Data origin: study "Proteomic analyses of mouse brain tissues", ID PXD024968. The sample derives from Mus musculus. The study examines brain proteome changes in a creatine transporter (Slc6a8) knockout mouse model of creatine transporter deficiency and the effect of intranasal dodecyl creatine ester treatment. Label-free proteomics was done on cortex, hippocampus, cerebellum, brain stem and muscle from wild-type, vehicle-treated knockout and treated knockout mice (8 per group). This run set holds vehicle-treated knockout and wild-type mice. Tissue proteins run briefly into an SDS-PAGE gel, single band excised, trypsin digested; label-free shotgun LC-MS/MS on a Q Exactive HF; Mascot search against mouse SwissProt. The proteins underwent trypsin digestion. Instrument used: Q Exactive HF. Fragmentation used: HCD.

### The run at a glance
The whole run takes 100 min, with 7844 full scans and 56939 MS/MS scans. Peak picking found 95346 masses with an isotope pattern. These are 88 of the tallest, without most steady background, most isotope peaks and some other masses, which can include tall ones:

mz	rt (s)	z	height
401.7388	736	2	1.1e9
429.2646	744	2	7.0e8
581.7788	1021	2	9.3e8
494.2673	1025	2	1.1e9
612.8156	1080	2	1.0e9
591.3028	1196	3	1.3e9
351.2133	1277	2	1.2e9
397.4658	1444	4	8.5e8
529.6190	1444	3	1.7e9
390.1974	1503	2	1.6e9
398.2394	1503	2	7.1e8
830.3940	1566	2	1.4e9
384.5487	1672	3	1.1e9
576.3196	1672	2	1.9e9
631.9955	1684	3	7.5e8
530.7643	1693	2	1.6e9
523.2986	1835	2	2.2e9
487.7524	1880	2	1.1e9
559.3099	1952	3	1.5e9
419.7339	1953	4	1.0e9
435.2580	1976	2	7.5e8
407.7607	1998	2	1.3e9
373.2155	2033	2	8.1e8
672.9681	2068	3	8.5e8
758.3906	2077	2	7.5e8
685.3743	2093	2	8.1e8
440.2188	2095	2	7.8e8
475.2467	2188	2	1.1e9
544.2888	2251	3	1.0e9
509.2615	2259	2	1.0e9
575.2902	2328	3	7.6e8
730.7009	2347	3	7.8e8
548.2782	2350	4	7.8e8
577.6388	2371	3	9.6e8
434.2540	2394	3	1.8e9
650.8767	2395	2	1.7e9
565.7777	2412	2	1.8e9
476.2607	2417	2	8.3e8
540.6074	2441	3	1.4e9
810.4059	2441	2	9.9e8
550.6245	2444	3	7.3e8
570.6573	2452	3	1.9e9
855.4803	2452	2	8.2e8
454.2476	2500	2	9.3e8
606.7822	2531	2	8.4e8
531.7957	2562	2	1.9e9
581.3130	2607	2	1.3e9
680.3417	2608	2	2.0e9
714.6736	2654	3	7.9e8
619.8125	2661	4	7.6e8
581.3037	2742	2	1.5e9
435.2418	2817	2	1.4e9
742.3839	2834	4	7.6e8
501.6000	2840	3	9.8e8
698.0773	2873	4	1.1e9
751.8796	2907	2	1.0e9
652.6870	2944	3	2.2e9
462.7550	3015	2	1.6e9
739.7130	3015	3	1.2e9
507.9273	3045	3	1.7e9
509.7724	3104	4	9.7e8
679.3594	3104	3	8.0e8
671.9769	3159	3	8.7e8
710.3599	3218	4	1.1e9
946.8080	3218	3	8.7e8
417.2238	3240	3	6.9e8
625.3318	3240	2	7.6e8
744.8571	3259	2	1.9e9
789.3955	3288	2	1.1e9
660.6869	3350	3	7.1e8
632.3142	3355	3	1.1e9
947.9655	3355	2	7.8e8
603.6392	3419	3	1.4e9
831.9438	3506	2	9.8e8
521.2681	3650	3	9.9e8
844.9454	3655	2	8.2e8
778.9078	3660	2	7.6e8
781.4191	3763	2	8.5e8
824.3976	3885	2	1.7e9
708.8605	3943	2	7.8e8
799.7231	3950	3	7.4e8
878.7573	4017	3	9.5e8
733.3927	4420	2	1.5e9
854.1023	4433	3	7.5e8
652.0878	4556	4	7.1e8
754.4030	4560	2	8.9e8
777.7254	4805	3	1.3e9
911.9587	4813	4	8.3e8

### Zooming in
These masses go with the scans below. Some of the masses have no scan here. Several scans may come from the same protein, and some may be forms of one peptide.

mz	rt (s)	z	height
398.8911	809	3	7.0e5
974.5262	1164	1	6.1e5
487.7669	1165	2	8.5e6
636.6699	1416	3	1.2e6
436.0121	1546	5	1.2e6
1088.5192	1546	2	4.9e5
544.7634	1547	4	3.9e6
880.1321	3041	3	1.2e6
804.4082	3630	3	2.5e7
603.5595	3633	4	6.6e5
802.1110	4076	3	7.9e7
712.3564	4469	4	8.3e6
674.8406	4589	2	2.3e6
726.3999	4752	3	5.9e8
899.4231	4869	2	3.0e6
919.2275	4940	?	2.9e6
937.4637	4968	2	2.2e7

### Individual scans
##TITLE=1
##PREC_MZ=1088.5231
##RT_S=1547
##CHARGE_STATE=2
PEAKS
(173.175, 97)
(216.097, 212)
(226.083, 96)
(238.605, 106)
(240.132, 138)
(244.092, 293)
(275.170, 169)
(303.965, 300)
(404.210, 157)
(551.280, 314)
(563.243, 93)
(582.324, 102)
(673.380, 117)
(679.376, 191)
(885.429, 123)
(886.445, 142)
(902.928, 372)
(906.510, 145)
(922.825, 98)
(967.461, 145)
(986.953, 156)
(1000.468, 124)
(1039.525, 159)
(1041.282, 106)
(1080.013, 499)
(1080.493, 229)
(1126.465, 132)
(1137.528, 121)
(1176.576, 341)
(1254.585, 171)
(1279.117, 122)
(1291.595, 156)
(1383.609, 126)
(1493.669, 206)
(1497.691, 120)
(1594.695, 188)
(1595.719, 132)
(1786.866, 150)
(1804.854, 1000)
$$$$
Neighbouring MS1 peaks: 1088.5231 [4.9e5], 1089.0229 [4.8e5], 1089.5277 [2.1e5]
Interpretation: NEKPLTSDDHC(+57.02)SLKFEAGK
ID confidence: 99%
Also possible: none close
Protein: Myomesin-1 (Myom1, Q62234)
Peak labels: [(216.097, "a2"), (226.083, "b2-H2O"), (244.092, "b2"), (275.170, "y3"), (404.210, "y4"), (551.280, "y5"), (582.324, "b5"), (679.376, "y6"), (885.429, "b8"), (902.928, "y16++"), (986.953, "b17++"), (1000.468, "b9"), (1039.525, "y9"), (1080.013, "prec-NH3++"), (1137.528, "b10"), (1176.576, "y10"), (1291.595, "y11"), (1493.669, "y13"), (1594.695, "y14"), (1786.866, "y16-H2O"), (1804.854, "y16")]

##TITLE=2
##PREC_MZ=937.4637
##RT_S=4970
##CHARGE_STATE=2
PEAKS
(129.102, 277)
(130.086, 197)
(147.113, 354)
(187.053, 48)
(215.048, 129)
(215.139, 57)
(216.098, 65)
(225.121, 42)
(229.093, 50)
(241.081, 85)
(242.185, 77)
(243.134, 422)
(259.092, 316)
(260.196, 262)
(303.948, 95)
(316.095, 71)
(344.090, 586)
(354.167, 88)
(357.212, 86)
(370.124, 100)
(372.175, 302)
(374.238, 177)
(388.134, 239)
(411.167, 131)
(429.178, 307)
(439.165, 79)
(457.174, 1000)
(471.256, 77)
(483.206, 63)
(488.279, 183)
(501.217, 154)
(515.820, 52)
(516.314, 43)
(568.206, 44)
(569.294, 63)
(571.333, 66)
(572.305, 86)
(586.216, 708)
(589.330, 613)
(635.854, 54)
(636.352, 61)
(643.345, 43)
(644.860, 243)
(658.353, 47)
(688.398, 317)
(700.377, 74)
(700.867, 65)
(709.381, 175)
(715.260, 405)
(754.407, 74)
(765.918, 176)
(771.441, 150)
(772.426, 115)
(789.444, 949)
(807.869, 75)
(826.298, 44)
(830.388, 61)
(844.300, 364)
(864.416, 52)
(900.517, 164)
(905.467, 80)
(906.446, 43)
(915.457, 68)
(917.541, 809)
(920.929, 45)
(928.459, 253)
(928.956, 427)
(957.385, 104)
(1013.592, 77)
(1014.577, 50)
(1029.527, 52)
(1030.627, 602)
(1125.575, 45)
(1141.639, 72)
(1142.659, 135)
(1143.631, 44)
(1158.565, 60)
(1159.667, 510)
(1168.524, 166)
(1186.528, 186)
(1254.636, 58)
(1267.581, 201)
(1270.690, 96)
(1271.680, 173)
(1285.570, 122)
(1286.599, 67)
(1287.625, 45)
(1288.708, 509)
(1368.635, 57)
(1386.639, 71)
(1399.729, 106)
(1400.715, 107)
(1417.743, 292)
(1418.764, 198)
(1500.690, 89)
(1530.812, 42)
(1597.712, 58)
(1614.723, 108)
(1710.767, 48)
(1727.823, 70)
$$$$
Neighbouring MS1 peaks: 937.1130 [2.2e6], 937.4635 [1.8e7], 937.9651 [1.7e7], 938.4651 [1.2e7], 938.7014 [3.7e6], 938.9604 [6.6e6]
Interpretation: C(+39.99)AELEEELKTVTNNLK
ID confidence: 75%
Also possible: none close
Protein: Tropomyosin alpha-1 chain (Tpm1, P58771), if the peptide is right
Peak labels: [(129.102, "y1-H2O"), (130.086, "y1-NH3"), (147.113, "y1"), (187.053, "a2"), (215.048, "b2"), (215.139, "internal EL-CO"), (216.098, "internal TN"), (225.121, "internal EL-H2O"), (229.093, "internal NN"), (241.081, "internal EE-H2O"), (242.185, "y2-H2O"), (243.134, "internal EL"), (259.092, "internal EE"), (260.196, "y2"), (316.095, "a3"), (344.090, "b3"), (354.167, "internal ELE-H2O"), (357.212, "y3-NH3"), (370.124, "internal EEE-H2O"), (372.175, "internal ELE"), (374.238, "y3"), (388.134, "internal EEE"), (429.178, "a4"), (439.165, "b4-H2O"), (457.174, "b4"), (471.256, "y4-NH3"), (488.279, "y4"), (501.217, "internal ELEE"), (515.820, "y9++"), (568.206, "b5-H2O"), (571.333, "y10-H2O++"), (572.305, "y5-NH3"), (586.216, "b5"), (589.330, "y5"), (635.854, "y11-H2O++"), (636.352, "y11-NH3++"), (644.860, "y11++"), (688.398, "y6"), (700.377, "y12-H2O++"), (700.867, "y12-NH3++"), (709.381, "y12++"), (715.260, "b6"), (765.918, "y13++"), (771.441, "y7-H2O"), (772.426, "y7-NH3"), (789.444, "y7"), (807.869, "b14++"), (826.298, "b7-H2O"), (844.300, "b7"), (864.416, "b15++"), (900.517, "y8-NH3"), (917.541, "y8"), (928.459, "prec-H2O++"), (928.956, "prec-NH3++"), (957.385, "b8"), (1013.592, "y9-NH3"), (1030.627, "y9"), (1159.667, "y10"), (1168.524, "b10-H2O"), (1186.528, "b10"), (1267.581, "b11-H2O"), (1270.690, "y11-H2O"), (1271.680, "y11-NH3"), (1288.708, "y11"), (1368.635, "b12-H2O"), (1386.639, "b12"), (1399.729, "y12-H2O"), (1400.715, "y12-NH3"), (1417.743, "y12"), (1500.690, "b13"), (1597.712, "b14-NH3"), (1614.723, "b14"), (1710.767, "b15-NH3"), (1727.823, "b15")]

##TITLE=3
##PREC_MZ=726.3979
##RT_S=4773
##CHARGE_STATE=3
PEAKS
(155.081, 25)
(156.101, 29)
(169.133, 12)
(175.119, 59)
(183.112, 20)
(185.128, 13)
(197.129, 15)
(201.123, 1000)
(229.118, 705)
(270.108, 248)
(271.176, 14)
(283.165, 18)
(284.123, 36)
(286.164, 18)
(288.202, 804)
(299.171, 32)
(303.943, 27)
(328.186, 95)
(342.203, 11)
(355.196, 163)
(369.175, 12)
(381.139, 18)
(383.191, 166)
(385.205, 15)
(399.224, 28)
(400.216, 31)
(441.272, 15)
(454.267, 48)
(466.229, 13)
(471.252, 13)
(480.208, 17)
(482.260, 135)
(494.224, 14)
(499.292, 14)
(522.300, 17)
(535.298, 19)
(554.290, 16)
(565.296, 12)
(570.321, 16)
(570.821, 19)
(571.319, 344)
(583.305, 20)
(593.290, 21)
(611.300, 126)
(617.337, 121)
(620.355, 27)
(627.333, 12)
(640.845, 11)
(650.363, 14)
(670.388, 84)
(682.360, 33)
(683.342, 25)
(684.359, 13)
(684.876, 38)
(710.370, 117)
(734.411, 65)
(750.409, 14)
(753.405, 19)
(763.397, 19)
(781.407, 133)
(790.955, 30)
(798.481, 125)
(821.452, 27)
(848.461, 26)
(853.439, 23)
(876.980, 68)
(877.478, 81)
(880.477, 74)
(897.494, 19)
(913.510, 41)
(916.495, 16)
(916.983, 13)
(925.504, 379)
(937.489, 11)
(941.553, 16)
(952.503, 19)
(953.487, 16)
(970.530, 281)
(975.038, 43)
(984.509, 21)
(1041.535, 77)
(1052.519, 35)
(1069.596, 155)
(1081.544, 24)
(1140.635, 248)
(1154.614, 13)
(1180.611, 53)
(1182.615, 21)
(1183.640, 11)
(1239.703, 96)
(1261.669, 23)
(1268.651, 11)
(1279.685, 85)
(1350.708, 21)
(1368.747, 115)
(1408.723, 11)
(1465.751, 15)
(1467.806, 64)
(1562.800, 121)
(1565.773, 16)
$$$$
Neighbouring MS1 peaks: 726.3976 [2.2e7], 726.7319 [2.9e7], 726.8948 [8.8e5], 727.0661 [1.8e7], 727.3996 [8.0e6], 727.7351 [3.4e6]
Interpretation: DIVPGDIVEVAVGDKVPADIR
ID confidence: 50%
Also possible: DIVPGDIVEVAVGDKVPADLR, 50%
Protein: Sarcoplasmic/endoplasmic reticulum calcium ATPase 1 (Atp2a1, Q8R429) (or a close relative)
Peak labels (first sequence): [(155.081, "internal PG"), (169.133, "internal VP-CO"), (175.119, "y1"), (197.129, "internal VP"), (201.123, "a2"), (229.118, "b2"), (270.108, "internal PGD"), (271.176, "y2-NH3"), (284.123, "internal PAD"), (286.164, "y5++"), (288.202, "y2"), (328.186, "b3"), (342.203, "internal IVE"), (369.175, "internal VPGD"), (383.191, "internal PGDI"), (385.205, "internal GDIV"), (399.224, "internal VEVA"), (400.216, "internal VGDK"), (441.272, "internal IVEV"), (454.267, "a5"), (482.260, "b5"), (535.298, "y10++"), (554.290, "y5-NH3"), (570.821, "y11++"), (571.319, "y5"), (611.300, "internal PGDIVE"), (617.337, "y18+++"), (620.355, "y12++"), (650.363, "y19+++"), (670.388, "y6"), (684.876, "y13++"), (710.370, "b7"), (734.411, "y14++"), (790.955, "y15++"), (798.481, "y7"), (848.461, "y16++"), (876.980, "y17++"), (877.478, "y17++ iso1"), (913.510, "y8"), (916.495, "y18-H2O++"), (916.983, "y18-NH3++"), (925.504, "y18++"), (970.530, "y9"), (975.038, "y19++"), (1069.596, "y10"), (1140.635, "y11"), (1239.703, "y12"), (1368.747, "y13"), (1467.806, "y14")]

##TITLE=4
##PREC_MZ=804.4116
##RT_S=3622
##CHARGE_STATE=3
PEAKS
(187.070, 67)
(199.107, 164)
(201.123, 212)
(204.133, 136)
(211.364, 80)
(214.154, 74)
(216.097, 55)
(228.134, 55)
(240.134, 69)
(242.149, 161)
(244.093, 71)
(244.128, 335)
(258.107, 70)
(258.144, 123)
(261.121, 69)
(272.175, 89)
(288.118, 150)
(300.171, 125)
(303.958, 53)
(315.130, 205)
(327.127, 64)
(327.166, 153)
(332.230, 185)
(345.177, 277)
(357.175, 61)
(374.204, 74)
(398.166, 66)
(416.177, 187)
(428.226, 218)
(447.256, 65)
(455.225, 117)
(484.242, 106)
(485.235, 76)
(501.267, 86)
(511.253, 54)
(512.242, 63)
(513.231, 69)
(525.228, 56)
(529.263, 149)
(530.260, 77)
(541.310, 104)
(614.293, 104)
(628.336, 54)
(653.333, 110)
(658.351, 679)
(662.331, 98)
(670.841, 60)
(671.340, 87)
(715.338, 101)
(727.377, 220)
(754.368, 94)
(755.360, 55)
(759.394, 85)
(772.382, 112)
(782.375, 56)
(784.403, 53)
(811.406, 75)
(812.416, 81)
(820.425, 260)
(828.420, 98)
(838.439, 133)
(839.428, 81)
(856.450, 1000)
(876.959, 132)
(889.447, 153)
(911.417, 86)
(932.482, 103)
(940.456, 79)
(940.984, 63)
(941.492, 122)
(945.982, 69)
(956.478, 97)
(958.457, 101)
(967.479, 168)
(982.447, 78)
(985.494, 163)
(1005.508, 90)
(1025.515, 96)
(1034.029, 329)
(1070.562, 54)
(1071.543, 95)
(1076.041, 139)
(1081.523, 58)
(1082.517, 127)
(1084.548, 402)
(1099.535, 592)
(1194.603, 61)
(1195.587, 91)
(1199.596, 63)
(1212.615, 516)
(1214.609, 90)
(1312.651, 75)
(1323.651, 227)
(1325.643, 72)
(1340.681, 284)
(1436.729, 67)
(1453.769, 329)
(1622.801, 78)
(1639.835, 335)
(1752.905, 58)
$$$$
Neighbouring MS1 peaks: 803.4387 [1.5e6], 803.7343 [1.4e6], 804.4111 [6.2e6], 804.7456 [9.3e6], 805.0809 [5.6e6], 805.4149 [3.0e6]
Interpretation: SGVTGEQIWLQINEPTPNDKGK
ID confidence: 99%
Also possible: none close
Protein: Myomesin-1 (Myom1, Q62234)
Peak labels: [(187.070, "internal GE"), (199.107, "internal PT"), (201.123, "internal VT"), (204.133, "y2"), (214.154, "internal QI-CO"), (216.097, "internal NE-CO"), (228.134, "internal IN"), (240.134, "internal GVT-H2O"), (242.149, "internal QI"), (244.093, "internal NE"), (244.128, "b3"), (258.107, "internal EQ"), (258.144, "internal GVT"), (272.175, "internal IW-CO"), (288.118, "internal TGE"), (300.171, "internal IW"), (315.130, "internal GEQ"), (327.127, "internal PND"), (327.166, "b4-H2O"), (332.230, "y3"), (345.177, "b4"), (357.175, "internal INE"), (416.177, "internal TGEQ"), (428.226, "internal QIW"), (447.256, "y4"), (455.225, "internal PNDK"), (484.242, "y9-H2O++"), (485.235, "internal QINE"), (512.242, "internal PNDKG"), (513.231, "b6-H2O"), (525.228, "internal PTPND"), (541.310, "internal QIWL"), (658.351, "y6"), (662.331, "y12-NH3++"), (670.841, "y12++"), (671.340, "y12++ iso1"), (727.377, "y13++"), (754.368, "b8-H2O"), (755.360, "b8-NH3"), (759.394, "y7"), (772.382, "b8"), (811.406, "y14-H2O++"), (820.425, "y14++"), (838.439, "y8-H2O"), (839.428, "y8-NH3"), (856.450, "y8"), (876.959, "y15++"), (932.482, "y16-NH3++"), (940.456, "b9-H2O"), (940.984, "y16++"), (941.492, "y16++ iso1"), (958.457, "b9"), (967.479, "y9-H2O"), (985.494, "y9"), (1005.508, "y17++"), (1025.515, "y18-NH3++"), (1034.029, "y18++"), (1071.543, "b10"), (1076.041, "y19-NH3++"), (1081.523, "y10-H2O"), (1082.517, "y10-NH3"), (1084.548, "y19++"), (1099.535, "y10"), (1194.603, "y11-H2O"), (1195.587, "y11-NH3"), (1199.596, "b11"), (1212.615, "y11"), (1323.651, "y12-NH3"), (1340.681, "y12"), (1436.729, "y13-NH3"), (1453.769, "y13"), (1622.801, "y14-NH3"), (1639.835, "y14"), (1752.905, "y15")]

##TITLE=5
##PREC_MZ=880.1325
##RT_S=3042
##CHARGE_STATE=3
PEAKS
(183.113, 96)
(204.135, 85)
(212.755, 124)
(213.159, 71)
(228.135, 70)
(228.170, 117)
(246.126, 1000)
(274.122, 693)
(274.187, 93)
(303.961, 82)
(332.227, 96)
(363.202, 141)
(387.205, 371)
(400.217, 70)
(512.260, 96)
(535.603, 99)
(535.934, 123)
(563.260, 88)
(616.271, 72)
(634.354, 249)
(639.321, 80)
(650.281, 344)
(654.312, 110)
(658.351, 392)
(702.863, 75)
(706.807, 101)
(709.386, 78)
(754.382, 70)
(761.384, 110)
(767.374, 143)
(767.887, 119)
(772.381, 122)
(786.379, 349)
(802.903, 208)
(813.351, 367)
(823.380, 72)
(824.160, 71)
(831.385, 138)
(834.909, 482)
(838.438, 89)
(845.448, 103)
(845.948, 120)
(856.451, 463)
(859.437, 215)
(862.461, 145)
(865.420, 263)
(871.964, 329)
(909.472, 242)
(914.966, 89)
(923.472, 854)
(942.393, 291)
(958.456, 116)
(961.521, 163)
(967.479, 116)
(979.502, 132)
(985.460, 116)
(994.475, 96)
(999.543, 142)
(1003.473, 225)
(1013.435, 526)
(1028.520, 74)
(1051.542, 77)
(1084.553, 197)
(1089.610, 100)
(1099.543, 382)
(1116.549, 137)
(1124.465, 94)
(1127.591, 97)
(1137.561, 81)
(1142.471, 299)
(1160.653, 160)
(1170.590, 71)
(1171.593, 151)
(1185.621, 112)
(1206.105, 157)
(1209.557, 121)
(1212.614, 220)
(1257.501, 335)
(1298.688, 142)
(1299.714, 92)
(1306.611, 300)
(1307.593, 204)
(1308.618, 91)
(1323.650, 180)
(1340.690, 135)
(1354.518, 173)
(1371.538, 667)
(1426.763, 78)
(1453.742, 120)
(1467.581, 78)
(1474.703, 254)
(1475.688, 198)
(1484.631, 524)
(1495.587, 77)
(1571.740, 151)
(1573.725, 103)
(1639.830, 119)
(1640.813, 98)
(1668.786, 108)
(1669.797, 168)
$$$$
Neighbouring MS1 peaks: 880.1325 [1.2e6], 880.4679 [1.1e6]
Against scan 4, this peptide measures about 227.16 Da heavier. The peaks in common include scan 4's y6, y8, y10, y11, y12, y13, y14 and y19++. Moved by the same mass: scan 4's b8 to 999.543 (b10 here), b9 to 1185.621 (b11 here), b10 to 1298.688 (b12 here), b11 to 1426.763 (b13 here).
Interpretation: VKSGVTGEQIWLQINEPTPNDKGK
ID confidence: 90%
Also possible: none close
Protein: Myomesin-1 (Myom1, Q62234)
Peak labels: [(204.135, "y2"), (228.170, "b2"), (332.227, "y3"), (658.351, "y6"), (838.438, "y8-H2O"), (856.451, "y8"), (967.479, "y9-H2O"), (999.543, "b10"), (1084.553, "y19++"), (1099.543, "y10"), (1185.621, "b11"), (1206.105, "y22++"), (1212.614, "y11"), (1298.688, "b12"), (1323.650, "y12-NH3"), (1340.690, "y12"), (1426.763, "b13"), (1453.742, "y13"), (1639.830, "y14")]
Probably co-isolated: C(+57.02)LLNDEAEYSC(+57.02)EVR [z=2] - b2 274.122, y2 274.187, b3 387.205, y4 563.260, b5 616.271, y6 813.351, y7 942.393, y8 1013.435, y9 1142.471, y10 1257.501, y11 1371.538, y12 1484.631

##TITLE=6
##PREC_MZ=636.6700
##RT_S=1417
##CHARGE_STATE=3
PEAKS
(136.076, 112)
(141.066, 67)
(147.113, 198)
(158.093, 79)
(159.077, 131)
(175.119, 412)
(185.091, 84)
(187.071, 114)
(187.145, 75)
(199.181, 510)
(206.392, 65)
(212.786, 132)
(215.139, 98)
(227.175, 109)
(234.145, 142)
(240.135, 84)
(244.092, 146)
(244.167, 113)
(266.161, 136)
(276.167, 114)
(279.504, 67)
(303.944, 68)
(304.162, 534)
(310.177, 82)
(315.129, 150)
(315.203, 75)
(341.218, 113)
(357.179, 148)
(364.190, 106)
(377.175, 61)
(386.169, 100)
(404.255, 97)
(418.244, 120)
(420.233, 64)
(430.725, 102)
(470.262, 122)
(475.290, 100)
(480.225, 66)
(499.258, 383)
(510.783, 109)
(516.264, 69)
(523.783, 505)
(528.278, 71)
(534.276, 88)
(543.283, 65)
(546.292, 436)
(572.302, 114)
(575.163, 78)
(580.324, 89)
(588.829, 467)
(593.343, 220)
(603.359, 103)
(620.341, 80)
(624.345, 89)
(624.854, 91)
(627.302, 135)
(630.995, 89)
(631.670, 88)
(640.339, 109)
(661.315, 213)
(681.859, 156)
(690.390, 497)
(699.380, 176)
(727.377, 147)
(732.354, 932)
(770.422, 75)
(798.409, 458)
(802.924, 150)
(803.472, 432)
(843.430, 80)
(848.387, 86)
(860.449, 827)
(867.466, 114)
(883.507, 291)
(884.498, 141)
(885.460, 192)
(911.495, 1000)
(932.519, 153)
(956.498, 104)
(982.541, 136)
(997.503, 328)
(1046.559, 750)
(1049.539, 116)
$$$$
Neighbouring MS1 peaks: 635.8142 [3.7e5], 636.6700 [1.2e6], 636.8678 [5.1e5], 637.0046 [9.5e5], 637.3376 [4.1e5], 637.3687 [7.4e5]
Interpretation: RLEEQAALHKADIEER
ID confidence: 99%
Also possible: none close
Protein: Plectin (Plec, Q9QXS1)
Peak labels: [(158.093, "y1-NH3"), (175.119, "y1"), (266.161, "internal HK"), (304.162, "y2"), (364.190, "b6++"), (430.725, "y7++"), (499.258, "y8++"), (516.264, "b9-NH3++"), (528.278, "b4"), (546.292, "y4"), (588.829, "b10++"), (624.345, "b11++"), (630.995, "prec-NH3+++"), (661.315, "y5"), (681.859, "b12++"), (727.377, "b6"), (732.354, "y6"), (798.409, "b7"), (802.924, "b14++"), (860.449, "y7"), (883.507, "a8"), (911.495, "b8"), (997.503, "y8")]
Probably co-isolated: GEQAWSHAGISK [z=2] - y1 147.113, b2 187.071, y2 234.145, b3 315.129, b4 386.169, y5 475.290, y7 699.380, y8 885.460, y9 956.498

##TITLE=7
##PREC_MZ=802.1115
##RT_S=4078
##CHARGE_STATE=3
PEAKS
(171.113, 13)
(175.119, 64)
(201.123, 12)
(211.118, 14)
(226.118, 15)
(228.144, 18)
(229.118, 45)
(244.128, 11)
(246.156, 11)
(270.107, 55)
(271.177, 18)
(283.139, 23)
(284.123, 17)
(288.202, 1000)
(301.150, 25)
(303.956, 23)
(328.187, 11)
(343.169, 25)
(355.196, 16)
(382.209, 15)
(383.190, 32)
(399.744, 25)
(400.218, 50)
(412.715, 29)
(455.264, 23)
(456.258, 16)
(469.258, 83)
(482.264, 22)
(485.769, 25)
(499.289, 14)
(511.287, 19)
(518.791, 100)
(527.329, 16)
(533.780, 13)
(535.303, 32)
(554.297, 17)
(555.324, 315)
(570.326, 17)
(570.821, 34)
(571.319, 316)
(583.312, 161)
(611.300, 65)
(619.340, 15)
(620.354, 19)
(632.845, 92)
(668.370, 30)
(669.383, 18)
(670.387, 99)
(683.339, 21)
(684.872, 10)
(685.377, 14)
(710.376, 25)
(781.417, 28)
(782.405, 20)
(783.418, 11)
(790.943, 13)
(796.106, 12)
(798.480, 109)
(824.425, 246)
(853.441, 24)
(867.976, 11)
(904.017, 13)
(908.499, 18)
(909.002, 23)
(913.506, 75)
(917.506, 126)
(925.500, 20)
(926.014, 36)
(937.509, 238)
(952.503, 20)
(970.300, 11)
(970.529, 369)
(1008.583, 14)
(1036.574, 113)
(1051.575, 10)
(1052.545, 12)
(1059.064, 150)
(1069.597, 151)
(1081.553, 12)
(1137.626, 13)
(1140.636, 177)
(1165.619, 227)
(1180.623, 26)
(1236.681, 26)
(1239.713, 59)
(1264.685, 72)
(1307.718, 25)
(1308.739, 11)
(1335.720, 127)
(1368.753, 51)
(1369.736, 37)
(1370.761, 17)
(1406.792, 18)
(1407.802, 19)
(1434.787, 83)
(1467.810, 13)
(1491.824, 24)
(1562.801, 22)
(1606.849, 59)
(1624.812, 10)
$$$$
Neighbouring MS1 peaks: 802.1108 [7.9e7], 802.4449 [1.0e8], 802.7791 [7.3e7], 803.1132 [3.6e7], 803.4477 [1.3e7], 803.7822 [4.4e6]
Interpretation: ARDIVPGDIVEVAVGDKVPADIR
ID confidence: 50%
Also possible: ARDIVPGDIVEVAVGDKVPADLR, 50%
Protein: Sarcoplasmic/endoplasmic reticulum calcium ATPase 1 (Atp2a1, Q8R429) (or a close relative)
Peak labels (first sequence): [(171.113, "internal VA"), (175.119, "y1"), (201.123, "internal DI-CO"), (211.118, "b2-NH3"), (228.144, "b2"), (229.118, "internal DI"), (244.128, "internal DK"), (270.107, "internal PGD"), (271.177, "y2-NH3"), (284.123, "internal PAD"), (288.202, "y2"), (301.150, "internal GDK"), (328.187, "internal DIV"), (343.169, "b3"), (383.190, "internal PGDI"), (399.744, "y7++"), (400.218, "internal VGDK"), (412.715, "b8++"), (456.258, "b4"), (469.258, "b9++"), (485.769, "y9++"), (518.791, "b10++"), (527.329, "a5"), (535.303, "y10++"), (554.297, "y5-NH3"), (555.324, "b5"), (570.821, "y11++"), (571.319, "y5"), (583.312, "b11++"), (611.300, "internal PGDIVE"), (620.354, "y12++"), (632.845, "b12++"), (668.370, "b13++"), (670.387, "y6"), (684.872, "y13++"), (685.377, "y13++ iso1"), (796.106, "prec-H2O+++"), (798.480, "y7"), (824.425, "b8"), (867.976, "b17++"), (908.499, "b18-H2O++"), (909.002, "b18-H2O++ iso1"), (913.506, "y8"), (917.506, "b18++"), (925.500, "y18++"), (937.509, "b9"), (970.529, "y9"), (1008.583, "a10"), (1036.574, "b10"), (1059.064, "b21++"), (1069.597, "y10"), (1137.626, "a11"), (1140.636, "y11"), (1165.619, "b11"), (1239.713, "y12"), (1264.685, "b12"), (1335.720, "b13"), (1368.753, "y13"), (1406.792, "a14"), (1407.802, "a14 iso1"), (1434.787, "b14"), (1467.810, "y14"), (1491.824, "b15"), (1606.849, "b16")]

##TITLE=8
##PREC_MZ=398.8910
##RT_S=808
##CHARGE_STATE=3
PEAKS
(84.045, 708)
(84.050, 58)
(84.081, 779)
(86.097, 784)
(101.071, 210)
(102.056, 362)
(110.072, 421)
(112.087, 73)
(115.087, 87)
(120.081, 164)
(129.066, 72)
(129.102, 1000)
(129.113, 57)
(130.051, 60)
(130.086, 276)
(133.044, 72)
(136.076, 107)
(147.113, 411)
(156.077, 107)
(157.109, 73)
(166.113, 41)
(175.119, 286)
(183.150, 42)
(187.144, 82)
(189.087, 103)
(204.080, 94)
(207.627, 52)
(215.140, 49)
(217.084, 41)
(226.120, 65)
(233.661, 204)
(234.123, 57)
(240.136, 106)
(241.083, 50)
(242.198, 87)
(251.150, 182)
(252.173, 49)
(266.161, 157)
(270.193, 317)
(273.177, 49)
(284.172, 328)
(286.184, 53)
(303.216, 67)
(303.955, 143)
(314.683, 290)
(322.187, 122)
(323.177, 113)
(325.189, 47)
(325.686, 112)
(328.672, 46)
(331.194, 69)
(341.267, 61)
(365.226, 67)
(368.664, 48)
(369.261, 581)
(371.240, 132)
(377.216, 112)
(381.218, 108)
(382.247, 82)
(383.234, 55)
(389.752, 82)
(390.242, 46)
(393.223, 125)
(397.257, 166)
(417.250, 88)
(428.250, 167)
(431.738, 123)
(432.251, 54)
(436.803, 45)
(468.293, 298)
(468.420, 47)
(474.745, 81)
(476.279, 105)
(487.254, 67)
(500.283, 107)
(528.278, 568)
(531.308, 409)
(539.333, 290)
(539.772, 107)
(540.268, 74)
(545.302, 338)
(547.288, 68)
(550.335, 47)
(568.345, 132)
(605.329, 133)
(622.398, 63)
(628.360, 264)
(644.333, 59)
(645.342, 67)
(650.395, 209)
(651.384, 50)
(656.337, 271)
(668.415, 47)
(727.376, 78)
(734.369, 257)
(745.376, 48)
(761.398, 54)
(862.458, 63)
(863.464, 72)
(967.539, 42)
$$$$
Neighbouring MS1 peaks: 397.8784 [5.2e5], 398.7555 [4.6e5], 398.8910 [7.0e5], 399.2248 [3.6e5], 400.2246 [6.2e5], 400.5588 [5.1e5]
Compared with scan 6, the neutral mass is about 713.34 Da lighter. The peaks in common include scan 6's b4 and b6. Shifted by that mass: that scan's y7 to 147.113 (y1 here), y8 to 284.172 (y2 here).
Interpretation: RLEEQAALHK
ID confidence: 99%
Also possible: none close
Protein: Plectin (Plec, Q9QXS1)
Peak labels: [(84.045, "immonium E-H2O"), (84.081, "immonium K-NH3"), (86.097, "immonium L/I"), (101.071, "immonium Q"), (102.056, "immonium E"), (110.072, "immonium H"), (112.087, "immonium R-NH3"), (129.102, "y1-H2O"), (129.113, "a1"), (130.086, "y1-NH3"), (147.113, "y1"), (242.198, "a2"), (266.161, "y2-H2O"), (270.193, "b2"), (284.172, "y2"), (322.187, "internal ALH"), (325.686, "y6-NH3++"), (328.672, "b5++"), (371.240, "a3"), (393.223, "internal AALH"), (397.257, "y3"), (468.293, "y4"), (500.283, "a4"), (528.278, "b4"), (539.333, "y5"), (656.337, "b5"), (727.376, "b6")]

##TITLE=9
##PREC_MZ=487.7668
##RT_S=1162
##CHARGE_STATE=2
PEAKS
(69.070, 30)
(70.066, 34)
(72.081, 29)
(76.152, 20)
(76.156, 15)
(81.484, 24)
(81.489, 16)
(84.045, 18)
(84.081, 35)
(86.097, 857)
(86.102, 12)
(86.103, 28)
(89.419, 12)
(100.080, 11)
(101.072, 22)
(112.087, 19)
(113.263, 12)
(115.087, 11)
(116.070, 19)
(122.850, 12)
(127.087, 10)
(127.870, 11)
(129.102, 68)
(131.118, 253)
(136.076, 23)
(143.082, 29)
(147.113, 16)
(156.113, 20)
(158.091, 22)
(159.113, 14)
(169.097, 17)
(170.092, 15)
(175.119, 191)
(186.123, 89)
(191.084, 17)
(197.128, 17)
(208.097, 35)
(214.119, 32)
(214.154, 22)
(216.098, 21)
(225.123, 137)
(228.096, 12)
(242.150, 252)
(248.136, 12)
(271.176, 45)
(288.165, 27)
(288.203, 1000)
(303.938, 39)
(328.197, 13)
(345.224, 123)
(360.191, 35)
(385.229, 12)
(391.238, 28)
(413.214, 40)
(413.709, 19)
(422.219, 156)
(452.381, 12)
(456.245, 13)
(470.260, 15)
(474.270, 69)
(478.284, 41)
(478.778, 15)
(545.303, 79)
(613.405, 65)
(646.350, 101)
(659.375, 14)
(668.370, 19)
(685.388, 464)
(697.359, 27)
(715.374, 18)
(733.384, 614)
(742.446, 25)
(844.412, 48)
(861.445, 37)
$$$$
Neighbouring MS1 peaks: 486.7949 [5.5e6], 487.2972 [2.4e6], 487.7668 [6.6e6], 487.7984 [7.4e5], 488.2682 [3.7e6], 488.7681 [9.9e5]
Interpretation: IQSTAEGIR
ID confidence: 99%
Also possible: none close
Protein: Myomesin-1 (Myom1, Q62234)
Peak labels: [(84.045, "immonium E-H2O"), (86.097, "immonium L/I"), (101.072, "immonium Q"), (112.087, "immonium R-NH3"), (158.091, "y1-NH3"), (175.119, "y1"), (214.154, "a2"), (216.098, "internal QS"), (225.123, "b2-NH3"), (242.150, "b2"), (271.176, "y2-NH3"), (288.203, "y2"), (328.197, "y3-NH3"), (345.224, "y3"), (422.219, "y8-H2O++"), (474.270, "y4"), (545.303, "y5"), (646.350, "y6"), (715.374, "y7-H2O"), (733.384, "y7"), (844.412, "y8-NH3"), (861.445, "y8")]

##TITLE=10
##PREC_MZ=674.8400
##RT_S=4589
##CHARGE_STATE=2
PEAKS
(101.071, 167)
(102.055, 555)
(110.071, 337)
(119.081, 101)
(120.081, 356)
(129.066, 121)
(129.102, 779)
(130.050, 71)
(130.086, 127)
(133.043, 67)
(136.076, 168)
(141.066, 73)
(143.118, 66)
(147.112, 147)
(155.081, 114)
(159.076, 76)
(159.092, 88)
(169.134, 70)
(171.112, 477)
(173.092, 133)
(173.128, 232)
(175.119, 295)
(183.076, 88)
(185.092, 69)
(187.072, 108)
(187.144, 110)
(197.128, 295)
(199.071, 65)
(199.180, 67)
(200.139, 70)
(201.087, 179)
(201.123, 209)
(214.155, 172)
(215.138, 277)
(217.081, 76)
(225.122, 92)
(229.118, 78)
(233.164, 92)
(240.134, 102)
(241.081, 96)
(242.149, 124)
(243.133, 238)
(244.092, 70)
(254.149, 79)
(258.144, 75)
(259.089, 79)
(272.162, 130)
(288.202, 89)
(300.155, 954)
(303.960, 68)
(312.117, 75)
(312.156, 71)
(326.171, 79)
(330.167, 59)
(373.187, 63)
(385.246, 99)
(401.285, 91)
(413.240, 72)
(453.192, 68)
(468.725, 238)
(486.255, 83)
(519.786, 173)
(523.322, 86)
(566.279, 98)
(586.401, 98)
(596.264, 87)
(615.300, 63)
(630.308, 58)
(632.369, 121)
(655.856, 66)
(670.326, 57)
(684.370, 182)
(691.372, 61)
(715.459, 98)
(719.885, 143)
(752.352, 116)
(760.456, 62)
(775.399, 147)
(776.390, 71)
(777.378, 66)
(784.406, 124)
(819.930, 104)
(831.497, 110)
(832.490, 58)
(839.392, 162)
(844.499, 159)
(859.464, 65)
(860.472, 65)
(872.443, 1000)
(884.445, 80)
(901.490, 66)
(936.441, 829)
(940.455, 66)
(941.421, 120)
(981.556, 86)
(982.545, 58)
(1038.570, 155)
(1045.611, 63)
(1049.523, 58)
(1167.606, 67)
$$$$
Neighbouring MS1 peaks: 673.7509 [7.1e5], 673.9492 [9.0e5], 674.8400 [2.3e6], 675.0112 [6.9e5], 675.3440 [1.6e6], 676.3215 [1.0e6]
Interpretation: LGELPSWIMM(+15.99)R
ID confidence: 50%
Also possible: LGELPSWIM(+15.99)MR, 50%
Protein: ATP synthase F(0) complex subunit f, mitochondrial (Atp5mf, P56135)
Peak labels (first sequence): [(102.055, "immonium E"), (143.118, "a2"), (159.092, "immonium W"), (171.112, "b2"), (175.119, "y1"), (272.162, "a3"), (300.155, "b3"), (385.246, "a4"), (413.240, "b4"), (453.192, "y3"), (468.725, "y7++"), (566.279, "y4"), (752.352, "y5"), (839.392, "y6"), (872.443, "y7-CH4SO"), (936.441, "y7"), (1049.523, "y8")]

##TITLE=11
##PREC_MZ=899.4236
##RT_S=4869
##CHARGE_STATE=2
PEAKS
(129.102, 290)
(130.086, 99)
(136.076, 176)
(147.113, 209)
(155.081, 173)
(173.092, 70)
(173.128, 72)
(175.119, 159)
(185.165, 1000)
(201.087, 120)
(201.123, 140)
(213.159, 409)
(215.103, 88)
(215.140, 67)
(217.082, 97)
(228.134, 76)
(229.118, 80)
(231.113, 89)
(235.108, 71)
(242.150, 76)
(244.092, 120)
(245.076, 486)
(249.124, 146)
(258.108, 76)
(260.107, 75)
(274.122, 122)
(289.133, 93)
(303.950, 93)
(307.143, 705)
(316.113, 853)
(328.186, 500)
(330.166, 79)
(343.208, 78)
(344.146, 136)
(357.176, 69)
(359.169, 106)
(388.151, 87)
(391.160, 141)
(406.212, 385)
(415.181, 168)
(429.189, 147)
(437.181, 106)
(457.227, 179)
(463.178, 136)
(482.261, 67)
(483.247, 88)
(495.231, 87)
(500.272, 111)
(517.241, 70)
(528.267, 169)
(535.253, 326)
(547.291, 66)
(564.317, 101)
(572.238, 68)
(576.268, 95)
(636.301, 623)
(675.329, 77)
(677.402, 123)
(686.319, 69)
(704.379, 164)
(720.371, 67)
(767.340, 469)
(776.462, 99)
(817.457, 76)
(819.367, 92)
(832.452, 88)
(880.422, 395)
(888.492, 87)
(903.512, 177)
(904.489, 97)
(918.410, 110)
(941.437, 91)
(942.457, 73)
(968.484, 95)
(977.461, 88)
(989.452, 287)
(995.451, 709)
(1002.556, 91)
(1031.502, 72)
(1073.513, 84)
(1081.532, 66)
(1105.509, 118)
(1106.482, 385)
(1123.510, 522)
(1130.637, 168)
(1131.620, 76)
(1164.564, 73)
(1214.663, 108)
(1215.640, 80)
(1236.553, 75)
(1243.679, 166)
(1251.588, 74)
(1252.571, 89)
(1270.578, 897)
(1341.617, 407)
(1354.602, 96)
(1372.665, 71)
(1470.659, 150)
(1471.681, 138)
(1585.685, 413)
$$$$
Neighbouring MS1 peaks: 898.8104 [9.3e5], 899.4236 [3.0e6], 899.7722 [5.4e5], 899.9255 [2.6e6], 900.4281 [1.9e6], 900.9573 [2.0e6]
Interpretation: LVDEAFQDLMTEVC(+57.02)K
ID confidence: 99%
Also possible: none close
Protein: Myomesin-1 (Myom1, Q62234)
Peak labels: [(129.102, "y1-H2O"), (130.086, "y1-NH3"), (147.113, "y1"), (173.092, "internal EA-CO"), (185.165, "a2"), (201.087, "internal EA"), (201.123, "internal DL-CO"), (213.159, "b2"), (215.103, "internal VD"), (217.082, "internal DE-CO"), (229.118, "internal DL"), (244.092, "internal QD"), (245.076, "internal DE"), (260.107, "internal VC(+57.02)"), (289.133, "y2-H2O"), (307.143, "y2"), (316.113, "internal DEA"), (328.186, "b3"), (330.166, "internal TEV"), (344.146, "internal VDE"), (357.176, "internal QDL"), (391.160, "internal FQD"), (406.212, "y3"), (415.181, "internal VDEA"), (457.227, "b4"), (463.178, "internal DEAF"), (500.272, "a5"), (517.241, "y4-H2O"), (528.267, "b5"), (535.253, "y4"), (636.301, "y5"), (675.329, "b6"), (767.340, "y6"), (880.422, "y7"), (918.410, "b8"), (995.451, "y8"), (1031.502, "b9"), (1105.509, "y9-H2O"), (1106.482, "y9-NH3"), (1123.510, "y9"), (1252.571, "y10-H2O"), (1270.578, "y10"), (1341.617, "y11"), (1470.659, "y12"), (1585.685, "y13")]

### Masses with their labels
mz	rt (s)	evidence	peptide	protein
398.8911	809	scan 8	RLEEQAALHK	Plec
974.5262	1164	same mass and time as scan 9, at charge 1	IQSTAEGIR	Myom1
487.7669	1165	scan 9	IQSTAEGIR	Myom1
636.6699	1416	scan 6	RLEEQAALHKADIEER	Plec
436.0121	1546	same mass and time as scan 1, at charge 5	NEKPLTSDDHC(+57.02)SLKFEAGK	Myom1
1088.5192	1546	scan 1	NEKPLTSDDHC(+57.02)SLKFEAGK	Myom1
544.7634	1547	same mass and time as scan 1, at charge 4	NEKPLTSDDHC(+57.02)SLKFEAGK	Myom1
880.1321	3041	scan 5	VKSGVTGEQIWLQINEPTPNDKGK	Myom1
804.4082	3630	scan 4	SGVTGEQIWLQINEPTPNDKGK	Myom1
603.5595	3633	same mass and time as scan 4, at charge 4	SGVTGEQIWLQINEPTPNDKGK	Myom1
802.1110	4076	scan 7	ARDIVPGDIVEVAVGDKVPADIR (I or L uncertain)	Atp2a1 (or a close relative)
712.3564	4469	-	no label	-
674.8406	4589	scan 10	LGELPSWIMM(+15.99)R (site uncertain)	Atp5mf
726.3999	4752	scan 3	DIVPGDIVEVAVGDKVPADIR (I or L uncertain)	Atp2a1 (or a close relative)
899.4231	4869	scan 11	LVDEAFQDLMTEVC(+57.02)K	Myom1
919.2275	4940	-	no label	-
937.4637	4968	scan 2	C(+39.99)AELEEELKTVTNNLK (uncertain)	Tpm1, if the peptide is right

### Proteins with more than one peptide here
- Scans 1, 4, 5, 9 and 11: 5 peptides of Myomesin-1 (Myom1, Q62234). These scans cover residues 1425-1439, 1450-1458, 1487-1510 and 1591-1609 of its 1667 residues.
- Scans 3 and 7: 2 peptides of Sarcoplasmic/endoplasmic reticulum calcium ATPase 1 (Atp2a1, Q8R429). These scans cover residues 142-164 of its 994 residues. Each could also come from a close relative.
- Scans 6 and 8: 2 peptides of Plectin (Plec, Q9QXS1). These scans cover residues 2024-2039 of its 4691 residues.